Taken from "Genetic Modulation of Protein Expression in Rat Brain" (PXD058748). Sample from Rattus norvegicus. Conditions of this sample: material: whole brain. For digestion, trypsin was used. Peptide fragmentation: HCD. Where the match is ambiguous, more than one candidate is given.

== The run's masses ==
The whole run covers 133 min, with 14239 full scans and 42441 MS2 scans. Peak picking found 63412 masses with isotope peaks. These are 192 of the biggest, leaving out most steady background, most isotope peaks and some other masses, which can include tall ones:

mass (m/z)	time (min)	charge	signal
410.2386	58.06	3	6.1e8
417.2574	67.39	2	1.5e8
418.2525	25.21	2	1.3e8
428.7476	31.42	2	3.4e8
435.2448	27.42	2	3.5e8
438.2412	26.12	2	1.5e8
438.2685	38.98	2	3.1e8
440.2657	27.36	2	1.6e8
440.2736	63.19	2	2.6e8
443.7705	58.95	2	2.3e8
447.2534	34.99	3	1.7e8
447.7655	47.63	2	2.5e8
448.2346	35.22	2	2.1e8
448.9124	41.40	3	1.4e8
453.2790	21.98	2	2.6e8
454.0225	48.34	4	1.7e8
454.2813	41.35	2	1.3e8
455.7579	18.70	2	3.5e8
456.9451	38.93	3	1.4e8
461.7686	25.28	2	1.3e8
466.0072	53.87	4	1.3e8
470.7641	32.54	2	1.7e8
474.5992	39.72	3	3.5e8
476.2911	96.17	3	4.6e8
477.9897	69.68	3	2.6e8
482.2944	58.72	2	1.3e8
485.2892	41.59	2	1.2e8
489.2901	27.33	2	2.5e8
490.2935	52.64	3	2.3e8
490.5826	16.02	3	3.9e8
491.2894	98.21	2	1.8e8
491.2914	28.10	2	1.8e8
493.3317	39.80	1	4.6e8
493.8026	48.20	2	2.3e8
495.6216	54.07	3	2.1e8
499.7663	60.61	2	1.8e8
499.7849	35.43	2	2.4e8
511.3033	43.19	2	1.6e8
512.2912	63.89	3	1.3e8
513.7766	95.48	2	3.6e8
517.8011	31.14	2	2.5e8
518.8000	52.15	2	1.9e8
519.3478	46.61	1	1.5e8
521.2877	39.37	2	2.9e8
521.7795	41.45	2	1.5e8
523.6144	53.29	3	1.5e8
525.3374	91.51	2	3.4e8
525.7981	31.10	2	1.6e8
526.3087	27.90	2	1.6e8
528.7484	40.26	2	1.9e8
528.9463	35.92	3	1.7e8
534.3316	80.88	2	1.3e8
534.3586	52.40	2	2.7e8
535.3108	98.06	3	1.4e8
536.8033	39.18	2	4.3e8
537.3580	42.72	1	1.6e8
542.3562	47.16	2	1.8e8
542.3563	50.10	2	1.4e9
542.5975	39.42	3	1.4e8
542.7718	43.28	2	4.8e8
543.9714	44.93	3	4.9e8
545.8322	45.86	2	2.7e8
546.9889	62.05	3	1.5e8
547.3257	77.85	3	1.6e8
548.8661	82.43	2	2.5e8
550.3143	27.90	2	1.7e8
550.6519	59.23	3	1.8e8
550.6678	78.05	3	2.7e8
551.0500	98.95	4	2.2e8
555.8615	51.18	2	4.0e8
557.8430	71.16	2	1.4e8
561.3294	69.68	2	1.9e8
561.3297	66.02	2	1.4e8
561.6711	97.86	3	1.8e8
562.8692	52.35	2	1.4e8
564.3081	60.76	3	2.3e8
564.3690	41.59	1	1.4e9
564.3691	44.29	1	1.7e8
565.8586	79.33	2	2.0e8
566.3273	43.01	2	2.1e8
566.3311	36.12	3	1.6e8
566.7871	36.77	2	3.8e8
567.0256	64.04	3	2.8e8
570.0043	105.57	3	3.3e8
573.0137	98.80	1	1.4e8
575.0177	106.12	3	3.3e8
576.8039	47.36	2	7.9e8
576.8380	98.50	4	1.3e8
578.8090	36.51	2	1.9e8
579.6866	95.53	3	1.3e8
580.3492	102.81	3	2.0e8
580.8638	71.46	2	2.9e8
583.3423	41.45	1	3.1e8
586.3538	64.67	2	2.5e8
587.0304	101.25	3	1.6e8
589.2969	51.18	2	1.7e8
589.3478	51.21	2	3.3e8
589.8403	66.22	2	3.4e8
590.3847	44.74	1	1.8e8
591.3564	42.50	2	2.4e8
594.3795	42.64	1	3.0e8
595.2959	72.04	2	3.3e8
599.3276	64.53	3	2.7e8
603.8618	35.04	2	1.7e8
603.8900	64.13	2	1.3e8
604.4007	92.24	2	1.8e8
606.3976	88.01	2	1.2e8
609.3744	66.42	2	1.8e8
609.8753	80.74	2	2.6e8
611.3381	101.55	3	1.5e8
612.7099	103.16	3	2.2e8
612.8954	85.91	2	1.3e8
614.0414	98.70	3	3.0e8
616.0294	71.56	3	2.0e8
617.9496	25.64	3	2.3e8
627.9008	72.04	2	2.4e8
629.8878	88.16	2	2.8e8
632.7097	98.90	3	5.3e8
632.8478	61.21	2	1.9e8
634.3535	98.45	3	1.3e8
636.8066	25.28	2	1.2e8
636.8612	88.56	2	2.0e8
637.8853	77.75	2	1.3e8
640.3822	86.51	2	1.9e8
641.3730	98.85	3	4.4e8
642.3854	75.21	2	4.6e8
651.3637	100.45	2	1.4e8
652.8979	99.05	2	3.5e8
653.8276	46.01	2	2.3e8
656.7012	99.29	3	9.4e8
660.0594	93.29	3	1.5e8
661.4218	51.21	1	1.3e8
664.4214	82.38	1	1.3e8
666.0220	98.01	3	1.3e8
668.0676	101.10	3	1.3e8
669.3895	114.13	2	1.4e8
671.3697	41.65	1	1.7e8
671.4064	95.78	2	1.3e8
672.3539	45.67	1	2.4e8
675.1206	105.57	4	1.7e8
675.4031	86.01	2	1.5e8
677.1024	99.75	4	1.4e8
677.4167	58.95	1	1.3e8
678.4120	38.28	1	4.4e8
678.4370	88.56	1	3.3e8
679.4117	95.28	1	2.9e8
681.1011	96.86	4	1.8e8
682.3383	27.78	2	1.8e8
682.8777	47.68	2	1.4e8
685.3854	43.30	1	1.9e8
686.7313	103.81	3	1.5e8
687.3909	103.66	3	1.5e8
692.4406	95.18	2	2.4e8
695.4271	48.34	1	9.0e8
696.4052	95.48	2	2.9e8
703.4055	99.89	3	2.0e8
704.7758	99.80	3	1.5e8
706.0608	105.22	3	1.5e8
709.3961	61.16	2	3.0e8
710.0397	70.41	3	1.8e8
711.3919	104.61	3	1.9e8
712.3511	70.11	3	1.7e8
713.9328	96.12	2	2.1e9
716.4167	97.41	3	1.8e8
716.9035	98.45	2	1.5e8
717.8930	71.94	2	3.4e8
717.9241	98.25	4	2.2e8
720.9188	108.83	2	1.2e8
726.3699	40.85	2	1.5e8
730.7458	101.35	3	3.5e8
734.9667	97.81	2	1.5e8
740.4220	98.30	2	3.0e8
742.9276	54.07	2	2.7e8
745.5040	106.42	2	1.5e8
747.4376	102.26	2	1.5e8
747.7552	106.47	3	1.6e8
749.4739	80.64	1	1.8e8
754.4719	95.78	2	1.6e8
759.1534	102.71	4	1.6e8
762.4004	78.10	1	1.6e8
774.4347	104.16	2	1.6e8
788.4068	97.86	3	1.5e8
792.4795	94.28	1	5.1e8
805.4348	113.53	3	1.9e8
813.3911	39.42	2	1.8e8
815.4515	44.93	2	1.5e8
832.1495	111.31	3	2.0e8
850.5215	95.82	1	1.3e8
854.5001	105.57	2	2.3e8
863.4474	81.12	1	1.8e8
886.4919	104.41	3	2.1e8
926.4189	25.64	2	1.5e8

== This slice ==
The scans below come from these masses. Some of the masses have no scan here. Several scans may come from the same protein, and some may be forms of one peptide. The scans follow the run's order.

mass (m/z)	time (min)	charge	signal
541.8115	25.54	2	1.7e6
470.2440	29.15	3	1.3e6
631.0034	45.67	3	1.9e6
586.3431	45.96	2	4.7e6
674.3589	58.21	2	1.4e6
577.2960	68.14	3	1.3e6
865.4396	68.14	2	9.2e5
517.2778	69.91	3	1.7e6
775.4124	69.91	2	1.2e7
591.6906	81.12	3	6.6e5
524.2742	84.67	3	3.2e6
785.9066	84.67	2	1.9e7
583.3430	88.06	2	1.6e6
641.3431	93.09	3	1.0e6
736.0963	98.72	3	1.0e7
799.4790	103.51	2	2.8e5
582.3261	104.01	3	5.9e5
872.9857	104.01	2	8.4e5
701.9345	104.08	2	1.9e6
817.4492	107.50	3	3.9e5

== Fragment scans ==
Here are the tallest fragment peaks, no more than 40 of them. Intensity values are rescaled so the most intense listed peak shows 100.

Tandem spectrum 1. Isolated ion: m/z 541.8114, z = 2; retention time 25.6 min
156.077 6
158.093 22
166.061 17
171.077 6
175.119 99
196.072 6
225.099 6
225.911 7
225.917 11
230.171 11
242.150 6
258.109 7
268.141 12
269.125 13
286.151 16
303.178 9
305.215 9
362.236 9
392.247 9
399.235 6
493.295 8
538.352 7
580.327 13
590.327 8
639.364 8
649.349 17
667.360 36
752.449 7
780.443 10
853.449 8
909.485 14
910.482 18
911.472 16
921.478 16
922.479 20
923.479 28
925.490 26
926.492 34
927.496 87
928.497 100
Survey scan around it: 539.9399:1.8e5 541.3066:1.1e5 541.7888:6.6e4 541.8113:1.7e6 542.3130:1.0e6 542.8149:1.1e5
Explained peaks: {"175.119": "y(1)", "667.360": "b(4)", "158.093": "y(1)-NH3", "649.349": "b(4)-H2O", "286.151": "y(2)-NH3", "580.327": "b(3)", "780.443": "b(5)", "303.178": "y(2)", "392.247": "b(1)", "305.215": "tag ion", "493.295": "b(2)", "590.327": "y(5)", "639.364": "a(4)", "752.449": "a(5)", "399.235": "y(3)-NH3"}
Match: [+304.2071]-STSSLQR
Probability: 99%
Alternative assignments: none close
Source protein: Biorientation of chromosomes in cell division 1-like 1 (Bod1l1, M0RC54)

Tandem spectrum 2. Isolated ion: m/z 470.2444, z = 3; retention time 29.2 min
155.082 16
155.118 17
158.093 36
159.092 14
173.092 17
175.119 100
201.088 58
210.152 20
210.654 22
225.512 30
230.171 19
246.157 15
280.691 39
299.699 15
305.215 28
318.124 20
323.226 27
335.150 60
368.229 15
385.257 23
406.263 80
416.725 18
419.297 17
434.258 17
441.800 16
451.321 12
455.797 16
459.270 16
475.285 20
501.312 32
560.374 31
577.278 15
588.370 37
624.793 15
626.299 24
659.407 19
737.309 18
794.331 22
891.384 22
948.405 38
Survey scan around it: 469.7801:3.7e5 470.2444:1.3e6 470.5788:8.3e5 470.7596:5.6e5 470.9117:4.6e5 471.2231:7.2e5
Explained peaks: {"175.119": "y(1)", "335.150": "y(2)", "948.405": "y(8)", "158.093": "y(1)-NH3", "501.312": "b(2)-NH3", "305.215": "tag ion", "891.384": "y(7)", "794.331": "y(6)", "318.124": "y(2)-NH3", "416.725": "b(5)(2+)", "737.309": "y(5)", "577.278": "y(4)"}
Match: [+304.2071]-RGPGC[+57.0215]LEC[+57.0215]R
Probability: 99%
Alternative assignments: none close
Source protein: IQ motif and Sec7 domain ArfGEF 2 (Iqsec2, A0A8I6GKX8)

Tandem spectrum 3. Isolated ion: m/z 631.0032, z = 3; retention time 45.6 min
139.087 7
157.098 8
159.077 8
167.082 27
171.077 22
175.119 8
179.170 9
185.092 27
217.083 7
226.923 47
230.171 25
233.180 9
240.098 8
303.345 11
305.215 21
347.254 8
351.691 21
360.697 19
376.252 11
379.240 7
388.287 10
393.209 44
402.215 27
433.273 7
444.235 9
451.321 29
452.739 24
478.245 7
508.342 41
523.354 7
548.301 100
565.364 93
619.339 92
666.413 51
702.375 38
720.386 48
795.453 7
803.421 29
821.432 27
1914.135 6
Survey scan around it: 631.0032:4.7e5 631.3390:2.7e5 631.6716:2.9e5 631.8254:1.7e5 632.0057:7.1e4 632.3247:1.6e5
Explained peaks: {"548.301": "b(3)", "565.364": "y(3)", "619.339": "b(4)", "666.413": "y(4)", "720.386": "b(5)", "508.342": "y(2)", "702.375": "b(5)-H2O", "803.421": "b(6)-H2O", "451.321": "y(1)", "821.432": "b(6)", "305.215": "tag ion", "376.252": "b(1)", "159.077": "int(TG)", "217.083": "int(SE)", "433.273": "b(2)", "795.453": "y(5)"}
Match: [+304.2071]-AGDATTTSSETGGK[+304.2071]
Probability: 99%
Alternative assignments: none close
Source protein: Biorientation of chromosomes in cell division 1-like 1 (Bod1l1, M0RC54)

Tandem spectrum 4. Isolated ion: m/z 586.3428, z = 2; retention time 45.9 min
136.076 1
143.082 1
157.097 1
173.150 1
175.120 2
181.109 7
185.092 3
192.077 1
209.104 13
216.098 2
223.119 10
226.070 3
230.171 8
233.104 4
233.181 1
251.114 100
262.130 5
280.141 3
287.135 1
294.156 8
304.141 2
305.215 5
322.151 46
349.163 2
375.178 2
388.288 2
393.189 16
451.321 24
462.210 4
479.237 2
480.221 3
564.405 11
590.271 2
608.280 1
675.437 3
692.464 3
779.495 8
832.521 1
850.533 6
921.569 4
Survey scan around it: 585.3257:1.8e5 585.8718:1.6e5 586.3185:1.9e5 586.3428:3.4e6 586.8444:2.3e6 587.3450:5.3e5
Explained peaks: {"251.114": "b(2)", "322.151": "b(3)", "451.321": "y(1)", "393.189": "b(4)", "209.104": "int(HA)", "564.405": "y(2)", "223.119": "a(2)", "779.495": "y(4)", "294.156": "a(3)", "181.109": "int(HA-CO)", "850.533": "y(5)", "305.215": "tag ion", "233.104": "b(2)-H2O", "921.569": "y(6)", "462.210": "b(5)-H2O", "480.221": "b(5)", "280.141": "int(HAA)", "675.437": "y(3)-NH3", "692.464": "y(3)", "304.141": "b(3)-H2O", "590.271": "b(6)-H2O", "216.098": "int(SQ)", "375.178": "b(4)-H2O", "608.280": "b(6)", "143.082": "int(AA)", "287.135": "int(ASQ)", "832.521": "y(5)-H2O"}
Match: [+42.0106]-AHAASQLK[+304.2071]
Probability: 99%
Alternative assignments: none close
Source protein: Ankyrin-3 (Ank3, O70511)

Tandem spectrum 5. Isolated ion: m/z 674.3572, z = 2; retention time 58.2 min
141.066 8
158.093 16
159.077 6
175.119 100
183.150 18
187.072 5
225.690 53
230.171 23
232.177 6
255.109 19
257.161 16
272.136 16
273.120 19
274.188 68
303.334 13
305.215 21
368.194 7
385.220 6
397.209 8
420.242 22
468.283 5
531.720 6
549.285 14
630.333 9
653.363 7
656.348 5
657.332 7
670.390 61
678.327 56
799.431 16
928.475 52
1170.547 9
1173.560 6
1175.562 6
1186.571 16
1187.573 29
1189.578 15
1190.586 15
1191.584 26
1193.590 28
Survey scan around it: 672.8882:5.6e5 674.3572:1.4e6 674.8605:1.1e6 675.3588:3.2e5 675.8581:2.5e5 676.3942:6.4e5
Explained peaks: {"175.119": "y(1)", "274.188": "y(2)", "670.390": "y(6)", "678.327": "b(3)", "928.475": "y(8)", "420.242": "b(1)", "305.215": "tag ion", "257.161": "y(2)-NH3", "158.093": "y(1)-NH3", "799.431": "y(7)", "549.285": "b(2)", "397.209": "int(EPIG)", "653.363": "y(6)-NH3", "159.077": "int(GE-CO)", "385.220": "y(3)-H2O", "187.072": "int(GE)"}
Match: [+304.2071]-DEEPIGEVR
Probability: 75%
Alternative assignments: none close
Source protein: Ribosome quality control complex subunit NEMF (Nemf, A0A8I6A9M7), if the peptide is right

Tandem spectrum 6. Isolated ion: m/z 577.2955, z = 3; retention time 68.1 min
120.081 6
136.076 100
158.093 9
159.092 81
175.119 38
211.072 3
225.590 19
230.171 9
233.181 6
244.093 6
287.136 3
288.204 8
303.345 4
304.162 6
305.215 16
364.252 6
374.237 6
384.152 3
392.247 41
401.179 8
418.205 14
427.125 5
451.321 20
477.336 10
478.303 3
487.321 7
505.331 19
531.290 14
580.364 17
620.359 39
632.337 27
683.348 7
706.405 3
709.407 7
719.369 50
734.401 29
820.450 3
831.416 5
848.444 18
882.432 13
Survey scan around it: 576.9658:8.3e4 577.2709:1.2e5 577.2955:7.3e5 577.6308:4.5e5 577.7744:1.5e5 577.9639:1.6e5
Explained peaks: {"136.076": "immonium Y", "719.369": "y(6)", "392.247": "b(1)", "620.359": "b(3)", "175.119": "y(1)", "734.401": "b(4)", "632.337": "y(5)", "505.331": "b(2)", "848.444": "b(5)", "305.215": "tag ion", "418.205": "y(3)", "531.290": "y(4)", "882.432": "y(7)", "477.336": "a(2)", "158.093": "y(1)-NH3", "401.179": "y(3)-NH3", "487.321": "b(2)-H2O", "244.093": "int(NE)", "364.252": "a(1)", "304.162": "y(2)", "831.416": "b(5)-NH3", "706.405": "a(4)", "287.136": "y(2)-NH3", "820.450": "a(5)"}
Match: [+304.2071]-SLDNNYSTLNER
Probability: 99%
Alternative assignments: none close
Source protein: Catenin delta 1 (Ctnnd1, A0ABK0LIE1)

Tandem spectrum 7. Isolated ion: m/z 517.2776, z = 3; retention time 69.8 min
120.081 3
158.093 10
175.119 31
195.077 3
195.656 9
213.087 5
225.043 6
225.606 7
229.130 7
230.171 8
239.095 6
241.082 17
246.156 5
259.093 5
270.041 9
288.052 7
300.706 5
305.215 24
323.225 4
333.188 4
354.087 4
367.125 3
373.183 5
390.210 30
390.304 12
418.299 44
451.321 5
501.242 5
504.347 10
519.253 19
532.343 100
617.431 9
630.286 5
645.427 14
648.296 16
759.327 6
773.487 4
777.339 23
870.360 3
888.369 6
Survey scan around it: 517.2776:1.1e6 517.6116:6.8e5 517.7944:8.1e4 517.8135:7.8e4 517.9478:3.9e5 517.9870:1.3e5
Explained peaks: {"532.343": "b(2)", "418.299": "b(1)", "175.119": "y(1)", "390.210": "y(4)", "305.215": "tag ion", "777.339": "y(7)", "519.253": "y(5)", "241.082": "int(EE-H2O)", "648.296": "y(6)", "645.427": "b(3)", "390.304": "a(1)", "158.093": "y(1)-NH3", "504.347": "a(2)", "617.431": "a(3)", "229.130": "y(2)-NH3", "759.327": "y(7)-H2O", "888.369": "y(8)-NH3", "630.286": "y(6)-H2O", "259.093": "int(EE)", "501.242": "y(5)-H2O", "373.183": "y(4)-NH3", "246.156": "y(2)", "773.487": "b(4)", "333.188": "y(3)"}
Match: [+304.2071]-LNLQEEEGSAR
Probability: 99%
Alternative assignments: none close
Source protein: Ankyrin-3 (Ank3, O70511)

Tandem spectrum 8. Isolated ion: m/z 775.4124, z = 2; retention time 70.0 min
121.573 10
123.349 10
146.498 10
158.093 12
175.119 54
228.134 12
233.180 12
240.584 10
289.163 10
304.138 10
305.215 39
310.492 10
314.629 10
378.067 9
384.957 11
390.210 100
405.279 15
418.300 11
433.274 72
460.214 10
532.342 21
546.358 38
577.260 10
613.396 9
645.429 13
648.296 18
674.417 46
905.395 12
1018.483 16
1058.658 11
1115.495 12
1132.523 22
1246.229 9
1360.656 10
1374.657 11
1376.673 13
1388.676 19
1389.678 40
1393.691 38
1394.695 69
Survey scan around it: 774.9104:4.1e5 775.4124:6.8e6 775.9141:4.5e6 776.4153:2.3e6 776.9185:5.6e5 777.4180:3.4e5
Same neutral mass as scan 7, in a different charge state and at about the same time. The peaks in common include that scan's b(1), b(2), b(3), y(1), y(4) and y(6).
Explained peaks: {"390.210": "y(4)", "175.119": "y(1)", "305.215": "tag ion", "1132.523": "y(10)", "532.342": "b(2)", "648.296": "y(6)", "1018.483": "y(9)", "645.429": "b(3)", "905.395": "y(8)", "158.093": "y(1)-NH3", "1115.495": "y(10)-NH3", "418.300": "b(1)"}
Match: [+304.2071]-LNLQEEEGSAR
Probability: 99%
Alternative assignments: none close
Source protein: Ankyrin-3 (Ank3, O70511)

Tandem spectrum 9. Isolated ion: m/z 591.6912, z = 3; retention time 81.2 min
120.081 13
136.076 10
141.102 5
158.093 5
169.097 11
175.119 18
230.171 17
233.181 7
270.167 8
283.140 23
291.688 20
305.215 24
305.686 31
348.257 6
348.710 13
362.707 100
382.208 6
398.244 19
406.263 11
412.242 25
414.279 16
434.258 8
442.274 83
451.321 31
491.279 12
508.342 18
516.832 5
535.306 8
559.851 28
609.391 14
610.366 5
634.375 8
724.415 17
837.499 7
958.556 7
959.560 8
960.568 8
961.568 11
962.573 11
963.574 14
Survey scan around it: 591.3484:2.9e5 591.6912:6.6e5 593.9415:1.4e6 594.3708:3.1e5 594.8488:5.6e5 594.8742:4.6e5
Explained peaks: {"362.707": "b(4)(2+)", "442.274": "b(1)", "305.686": "b(3)(2+)", "451.321": "y(1)", "412.242": "b(5)(2+)", "305.215": "tag ion", "283.140": "int(PAN)", "508.342": "y(2)", "414.279": "a(1)", "609.391": "y(3)", "169.097": "int(PA)", "270.167": "b(2)(2+)", "837.499": "y(5)", "382.208": "int(PANV)", "610.366": "b(3)", "141.102": "int(PA-CO)"}
Match: [+304.2071]-HPANVILDTGK[+304.2071]
Probability: 99%
Alternative assignments: none close
Source protein: MIA SH3 domain ER export factor 3 (Mia3, A0ABK0LMS4)

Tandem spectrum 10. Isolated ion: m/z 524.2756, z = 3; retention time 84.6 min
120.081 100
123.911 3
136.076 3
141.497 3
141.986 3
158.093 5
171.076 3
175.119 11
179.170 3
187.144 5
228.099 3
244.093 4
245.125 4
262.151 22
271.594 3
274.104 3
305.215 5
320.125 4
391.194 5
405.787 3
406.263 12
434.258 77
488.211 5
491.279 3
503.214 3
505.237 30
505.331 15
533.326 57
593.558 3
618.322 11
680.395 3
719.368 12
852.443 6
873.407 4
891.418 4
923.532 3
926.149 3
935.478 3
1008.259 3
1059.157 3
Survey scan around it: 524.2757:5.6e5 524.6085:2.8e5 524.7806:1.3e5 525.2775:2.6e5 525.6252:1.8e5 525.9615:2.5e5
Explained peaks: {"120.081": "immonium F", "434.258": "b(1)", "533.326": "b(2)", "505.237": "y(4)", "262.151": "y(2)", "505.331": "a(2)", "406.263": "a(1)", "719.368": "y(6)", "175.119": "y(1)", "618.322": "y(5)", "852.443": "b(5)", "158.093": "y(1)-NH3", "305.215": "tag ion", "488.211": "y(4)-NH3", "391.194": "y(3)", "245.125": "y(2)-NH3", "244.093": "int(NE)", "873.407": "y(8)-H2O", "320.125": "int(FGD)", "891.418": "y(8)", "274.104": "int(GDT)", "935.478": "b(6)-H2O", "680.395": "b(3)"}
Match: [+304.2071]-EVFGDTLNESR
Probability: 99%
Alternative assignments: none close
Source protein: Potassium channel tetramerization domain containing 8 (Kctd8, A0ABK0LAW4)

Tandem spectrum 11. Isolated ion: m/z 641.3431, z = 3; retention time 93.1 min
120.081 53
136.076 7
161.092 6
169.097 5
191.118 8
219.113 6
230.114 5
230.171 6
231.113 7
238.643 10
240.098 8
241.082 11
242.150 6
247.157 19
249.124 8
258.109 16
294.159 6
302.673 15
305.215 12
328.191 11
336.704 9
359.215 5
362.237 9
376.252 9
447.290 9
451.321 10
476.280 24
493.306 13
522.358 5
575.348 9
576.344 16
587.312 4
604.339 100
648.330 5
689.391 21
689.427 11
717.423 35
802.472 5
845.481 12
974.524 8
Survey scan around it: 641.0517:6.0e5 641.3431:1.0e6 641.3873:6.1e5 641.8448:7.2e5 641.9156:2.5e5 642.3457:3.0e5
Explained peaks: {"604.339": "b(4)", "717.423": "b(5)", "476.280": "b(3)", "576.344": "a(4)", "305.215": "tag ion", "689.427": "a(5)", "362.237": "b(1)", "587.312": "b(4)-NH3"}
Match: [+304.2071]-GGGQLGQESLC[+57.0215]SLGVR
Probability: 90%
Alternative assignments: none close
Source protein: Adenine DNA glycosylase (Mutyh, G3V8C1)

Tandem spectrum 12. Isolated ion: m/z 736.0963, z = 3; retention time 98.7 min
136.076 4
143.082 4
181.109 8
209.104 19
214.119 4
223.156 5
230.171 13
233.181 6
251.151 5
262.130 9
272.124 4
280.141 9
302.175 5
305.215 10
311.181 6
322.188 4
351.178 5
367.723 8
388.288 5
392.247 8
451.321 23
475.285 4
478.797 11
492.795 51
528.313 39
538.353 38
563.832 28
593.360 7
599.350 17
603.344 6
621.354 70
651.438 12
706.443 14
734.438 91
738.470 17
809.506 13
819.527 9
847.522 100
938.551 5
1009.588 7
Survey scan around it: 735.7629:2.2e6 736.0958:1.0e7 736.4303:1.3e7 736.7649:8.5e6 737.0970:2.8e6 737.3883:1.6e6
Explained peaks: {"847.522": "b(5)", "734.438": "b(4)", "621.354": "b(3)", "492.795": "b(6)(2+)", "528.313": "b(7)(2+)", "538.353": "y(2)", "563.832": "b(8)(2+)", "451.321": "y(1)", "209.104": "int(HA)", "738.470": "y(4)", "599.350": "b(9)(2+)", "706.443": "a(4)", "809.506": "y(5)", "651.438": "y(3)", "305.215": "tag ion", "819.527": "a(5)", "280.141": "int(HAA)", "392.247": "b(1)", "181.109": "int(HA-CO)", "593.360": "a(3)", "1009.588": "y(7)", "603.344": "b(3)-H2O", "251.151": "int(LH)", "938.551": "y(6)", "351.178": "int(HAAA)", "223.156": "int(LH-CO)", "475.285": "b(2)-H2O", "143.082": "int(AA)", "322.188": "int(LHA)", "214.119": "int(AAA)", "272.124": "int(AAE)"}
Match: [+304.2071]-STQLLHAAAAEASLSK[+304.2071]
Probability: 99%
Alternative assignments: none close
Source protein: AP2-associated protein kinase 1 (Aak1, P0C1X8)

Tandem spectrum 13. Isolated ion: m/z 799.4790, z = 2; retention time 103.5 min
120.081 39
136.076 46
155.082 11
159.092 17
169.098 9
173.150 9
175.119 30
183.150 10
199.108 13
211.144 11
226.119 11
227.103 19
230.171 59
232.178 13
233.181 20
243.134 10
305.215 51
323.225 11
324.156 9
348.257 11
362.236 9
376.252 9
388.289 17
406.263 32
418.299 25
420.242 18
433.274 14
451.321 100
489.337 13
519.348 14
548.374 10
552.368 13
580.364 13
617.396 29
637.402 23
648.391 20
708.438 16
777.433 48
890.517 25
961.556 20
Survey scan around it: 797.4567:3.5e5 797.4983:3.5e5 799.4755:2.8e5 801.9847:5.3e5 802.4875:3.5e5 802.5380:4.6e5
Explained peaks: {"451.321": "y(1)", "305.215": "tag ion", "777.433": "b(4)", "406.263": "b(1)", "890.517": "b(5)", "637.402": "y(2)", "961.556": "b(6)", "648.391": "b(3)", "159.092": "immonium W", "708.438": "y(3)", "519.348": "b(2)"}
Match: [+304.2071]-TLEELAWK[+304.2071]
Probability: 99%
Alternative assignments: none close
Source protein: Family with sequence similarity 184, member A (Fam184a, A0A8I5ZS46)

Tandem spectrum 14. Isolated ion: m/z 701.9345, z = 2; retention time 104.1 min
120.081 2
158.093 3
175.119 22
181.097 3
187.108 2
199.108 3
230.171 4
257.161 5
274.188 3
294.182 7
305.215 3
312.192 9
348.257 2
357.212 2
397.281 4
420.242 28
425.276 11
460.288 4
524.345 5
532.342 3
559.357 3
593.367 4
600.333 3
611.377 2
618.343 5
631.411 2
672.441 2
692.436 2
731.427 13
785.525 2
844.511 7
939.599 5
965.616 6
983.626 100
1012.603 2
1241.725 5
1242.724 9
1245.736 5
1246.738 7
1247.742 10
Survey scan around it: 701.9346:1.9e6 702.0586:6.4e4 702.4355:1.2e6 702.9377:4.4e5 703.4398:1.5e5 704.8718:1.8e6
Explained peaks: {"983.626": "y(9)", "420.242": "b(1)", "175.119": "y(1)", "731.427": "b(4)", "425.276": "int(PTLL)", "312.192": "int(PTL)", "844.511": "b(5)", "294.182": "int(PTL-H2O)", "965.616": "y(9)-H2O", "618.343": "b(3)", "257.161": "y(2)-NH3", "524.345": "int(PTLLV)", "460.288": "y(4)", "181.097": "int(PT-H2O)", "274.188": "y(2)", "305.215": "tag ion", "199.108": "int(PT)", "158.093": "y(1)-NH3", "600.333": "b(3)-H2O", "559.357": "y(5)", "1012.603": "b(7)-H2O", "672.441": "y(6)", "785.525": "y(7)", "187.108": "int(VS)", "611.377": "int(PTLLVS)"}
Match: [+304.2071]-DPTLLVSVVR
Probability: 99%
Alternative assignments: none close
Source protein: Exocyst complex component 3 (Exoc3, Q62825)

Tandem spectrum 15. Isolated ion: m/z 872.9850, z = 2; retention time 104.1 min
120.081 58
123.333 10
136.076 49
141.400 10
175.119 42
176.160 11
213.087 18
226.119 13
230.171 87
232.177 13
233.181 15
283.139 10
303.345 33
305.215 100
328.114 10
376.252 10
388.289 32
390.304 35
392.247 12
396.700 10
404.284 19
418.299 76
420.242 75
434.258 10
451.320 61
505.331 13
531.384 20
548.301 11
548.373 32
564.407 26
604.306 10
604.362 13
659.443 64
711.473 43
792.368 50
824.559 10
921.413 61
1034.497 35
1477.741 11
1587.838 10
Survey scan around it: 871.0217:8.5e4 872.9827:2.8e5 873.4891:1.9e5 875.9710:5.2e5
Explained peaks: {"305.215": "tag ion", "420.242": "b(1)", "921.413": "b(5)", "120.081": "immonium F", "792.368": "b(4)", "711.473": "y(3)", "1034.497": "b(6)", "564.407": "y(2)", "392.247": "a(1)", "548.301": "b(2)", "824.559": "y(4)"}
Match: [+304.2071]-DQEDEIFK[+304.2071]L
Probability: 99%
Alternative assignments: none close
Source protein: LysM and putative peptidoglycan-binding domain-containing protein 1 (Lysmd1, Q5HZA4)

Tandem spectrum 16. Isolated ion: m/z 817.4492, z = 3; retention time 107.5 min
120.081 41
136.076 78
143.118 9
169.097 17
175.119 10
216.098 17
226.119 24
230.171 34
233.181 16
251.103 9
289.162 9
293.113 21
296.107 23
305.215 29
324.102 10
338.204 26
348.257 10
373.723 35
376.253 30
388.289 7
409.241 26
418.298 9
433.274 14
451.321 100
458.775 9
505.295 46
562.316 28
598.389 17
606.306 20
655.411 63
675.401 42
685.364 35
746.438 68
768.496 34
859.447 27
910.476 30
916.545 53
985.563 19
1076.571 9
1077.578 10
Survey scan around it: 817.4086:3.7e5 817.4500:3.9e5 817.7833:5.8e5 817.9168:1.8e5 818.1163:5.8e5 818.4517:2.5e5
Explained peaks: {"451.321": "y(1)", "136.076": "immonium Y", "746.438": "b(4)", "655.411": "y(3)", "916.545": "b(6)", "675.401": "b(3)", "120.081": "immonium F", "768.496": "y(4)", "305.215": "tag ion", "562.316": "b(2)", "296.107": "int(C[+57.0215]Y-CO)", "293.113": "int(YE)", "216.098": "int(TN)", "598.389": "y(2)", "433.274": "b(1)", "1077.578": "b(7) 13C", "324.102": "int(C[+57.0215]Y)", "1076.571": "b(7)"}
Match: [+304.2071]-QELAAVC[+57.0215]YETNVLGFK[+304.2071]
Probability: 99%
Alternative assignments: none close
Source protein: Tubby protein homolog (Tub, O88808)

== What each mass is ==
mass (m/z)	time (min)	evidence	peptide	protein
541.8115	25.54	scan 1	[+304.2071]-STSSLQR	Bod1l1
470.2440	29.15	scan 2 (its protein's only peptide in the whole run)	[+304.2071]-RGPGC[+57.0215]LEC[+57.0215]R	Iqsec2 (rests on one peptide)
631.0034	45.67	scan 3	[+304.2071]-AGDATTTSSETGGK[+304.2071]	Bod1l1
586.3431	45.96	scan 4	[+42.0106]-AHAASQLK[+304.2071]	Ank3
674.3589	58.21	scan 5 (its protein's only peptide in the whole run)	[+304.2071]-DEEPIGEVR (uncertain)	Nemf, if the peptide is right (rests on one peptide)
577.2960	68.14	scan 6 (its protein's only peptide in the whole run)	[+304.2071]-SLDNNYSTLNER	Ctnnd1 (rests on one peptide)
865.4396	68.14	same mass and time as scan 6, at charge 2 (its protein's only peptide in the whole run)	[+304.2071]-SLDNNYSTLNER	Ctnnd1 (rests on one peptide)
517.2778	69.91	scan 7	[+304.2071]-LNLQEEEGSAR	Ank3
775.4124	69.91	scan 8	[+304.2071]-LNLQEEEGSAR	Ank3
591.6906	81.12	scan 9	[+304.2071]-HPANVILDTGK[+304.2071]	Mia3
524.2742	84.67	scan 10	[+304.2071]-EVFGDTLNESR	Kctd8
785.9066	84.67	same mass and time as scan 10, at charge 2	[+304.2071]-EVFGDTLNESR	Kctd8
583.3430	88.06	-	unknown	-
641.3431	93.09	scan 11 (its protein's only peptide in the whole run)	[+304.2071]-GGGQLGQESLC[+57.0215]SLGVR	Mutyh (rests on one peptide)
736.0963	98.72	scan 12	[+304.2071]-STQLLHAAAAEASLSK[+304.2071]	Aak1
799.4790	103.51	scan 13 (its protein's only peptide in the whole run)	[+304.2071]-TLEELAWK[+304.2071]	Fam184a (rests on one peptide)
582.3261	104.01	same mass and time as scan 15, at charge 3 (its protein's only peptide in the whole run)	[+304.2071]-DQEDEIFK[+304.2071]L	Lysmd1 (rests on one peptide)
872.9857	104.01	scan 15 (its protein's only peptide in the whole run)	[+304.2071]-DQEDEIFK[+304.2071]L	Lysmd1 (rests on one peptide)
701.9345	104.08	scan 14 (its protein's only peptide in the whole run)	[+304.2071]-DPTLLVSVVR	Exoc3 (rests on one peptide)
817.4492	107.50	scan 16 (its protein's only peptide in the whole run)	[+304.2071]-QELAAVC[+57.0215]YETNVLGFK[+304.2071]	Tub (rests on one peptide)

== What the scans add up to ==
- Scans 1 and 3: 2 peptides of Biorientation of chromosomes in cell division 1-like 1 (Bod1l1, M0RC54). These scans cover residues 1091-1097 and 1520-1533 of its 3039 residues.
- Scans 4, 7 and 8: 2 peptides of Ankyrin-3 (Ank3, O70511). These scans cover residues 2-9 and 2587-2597 of its 2622 residues.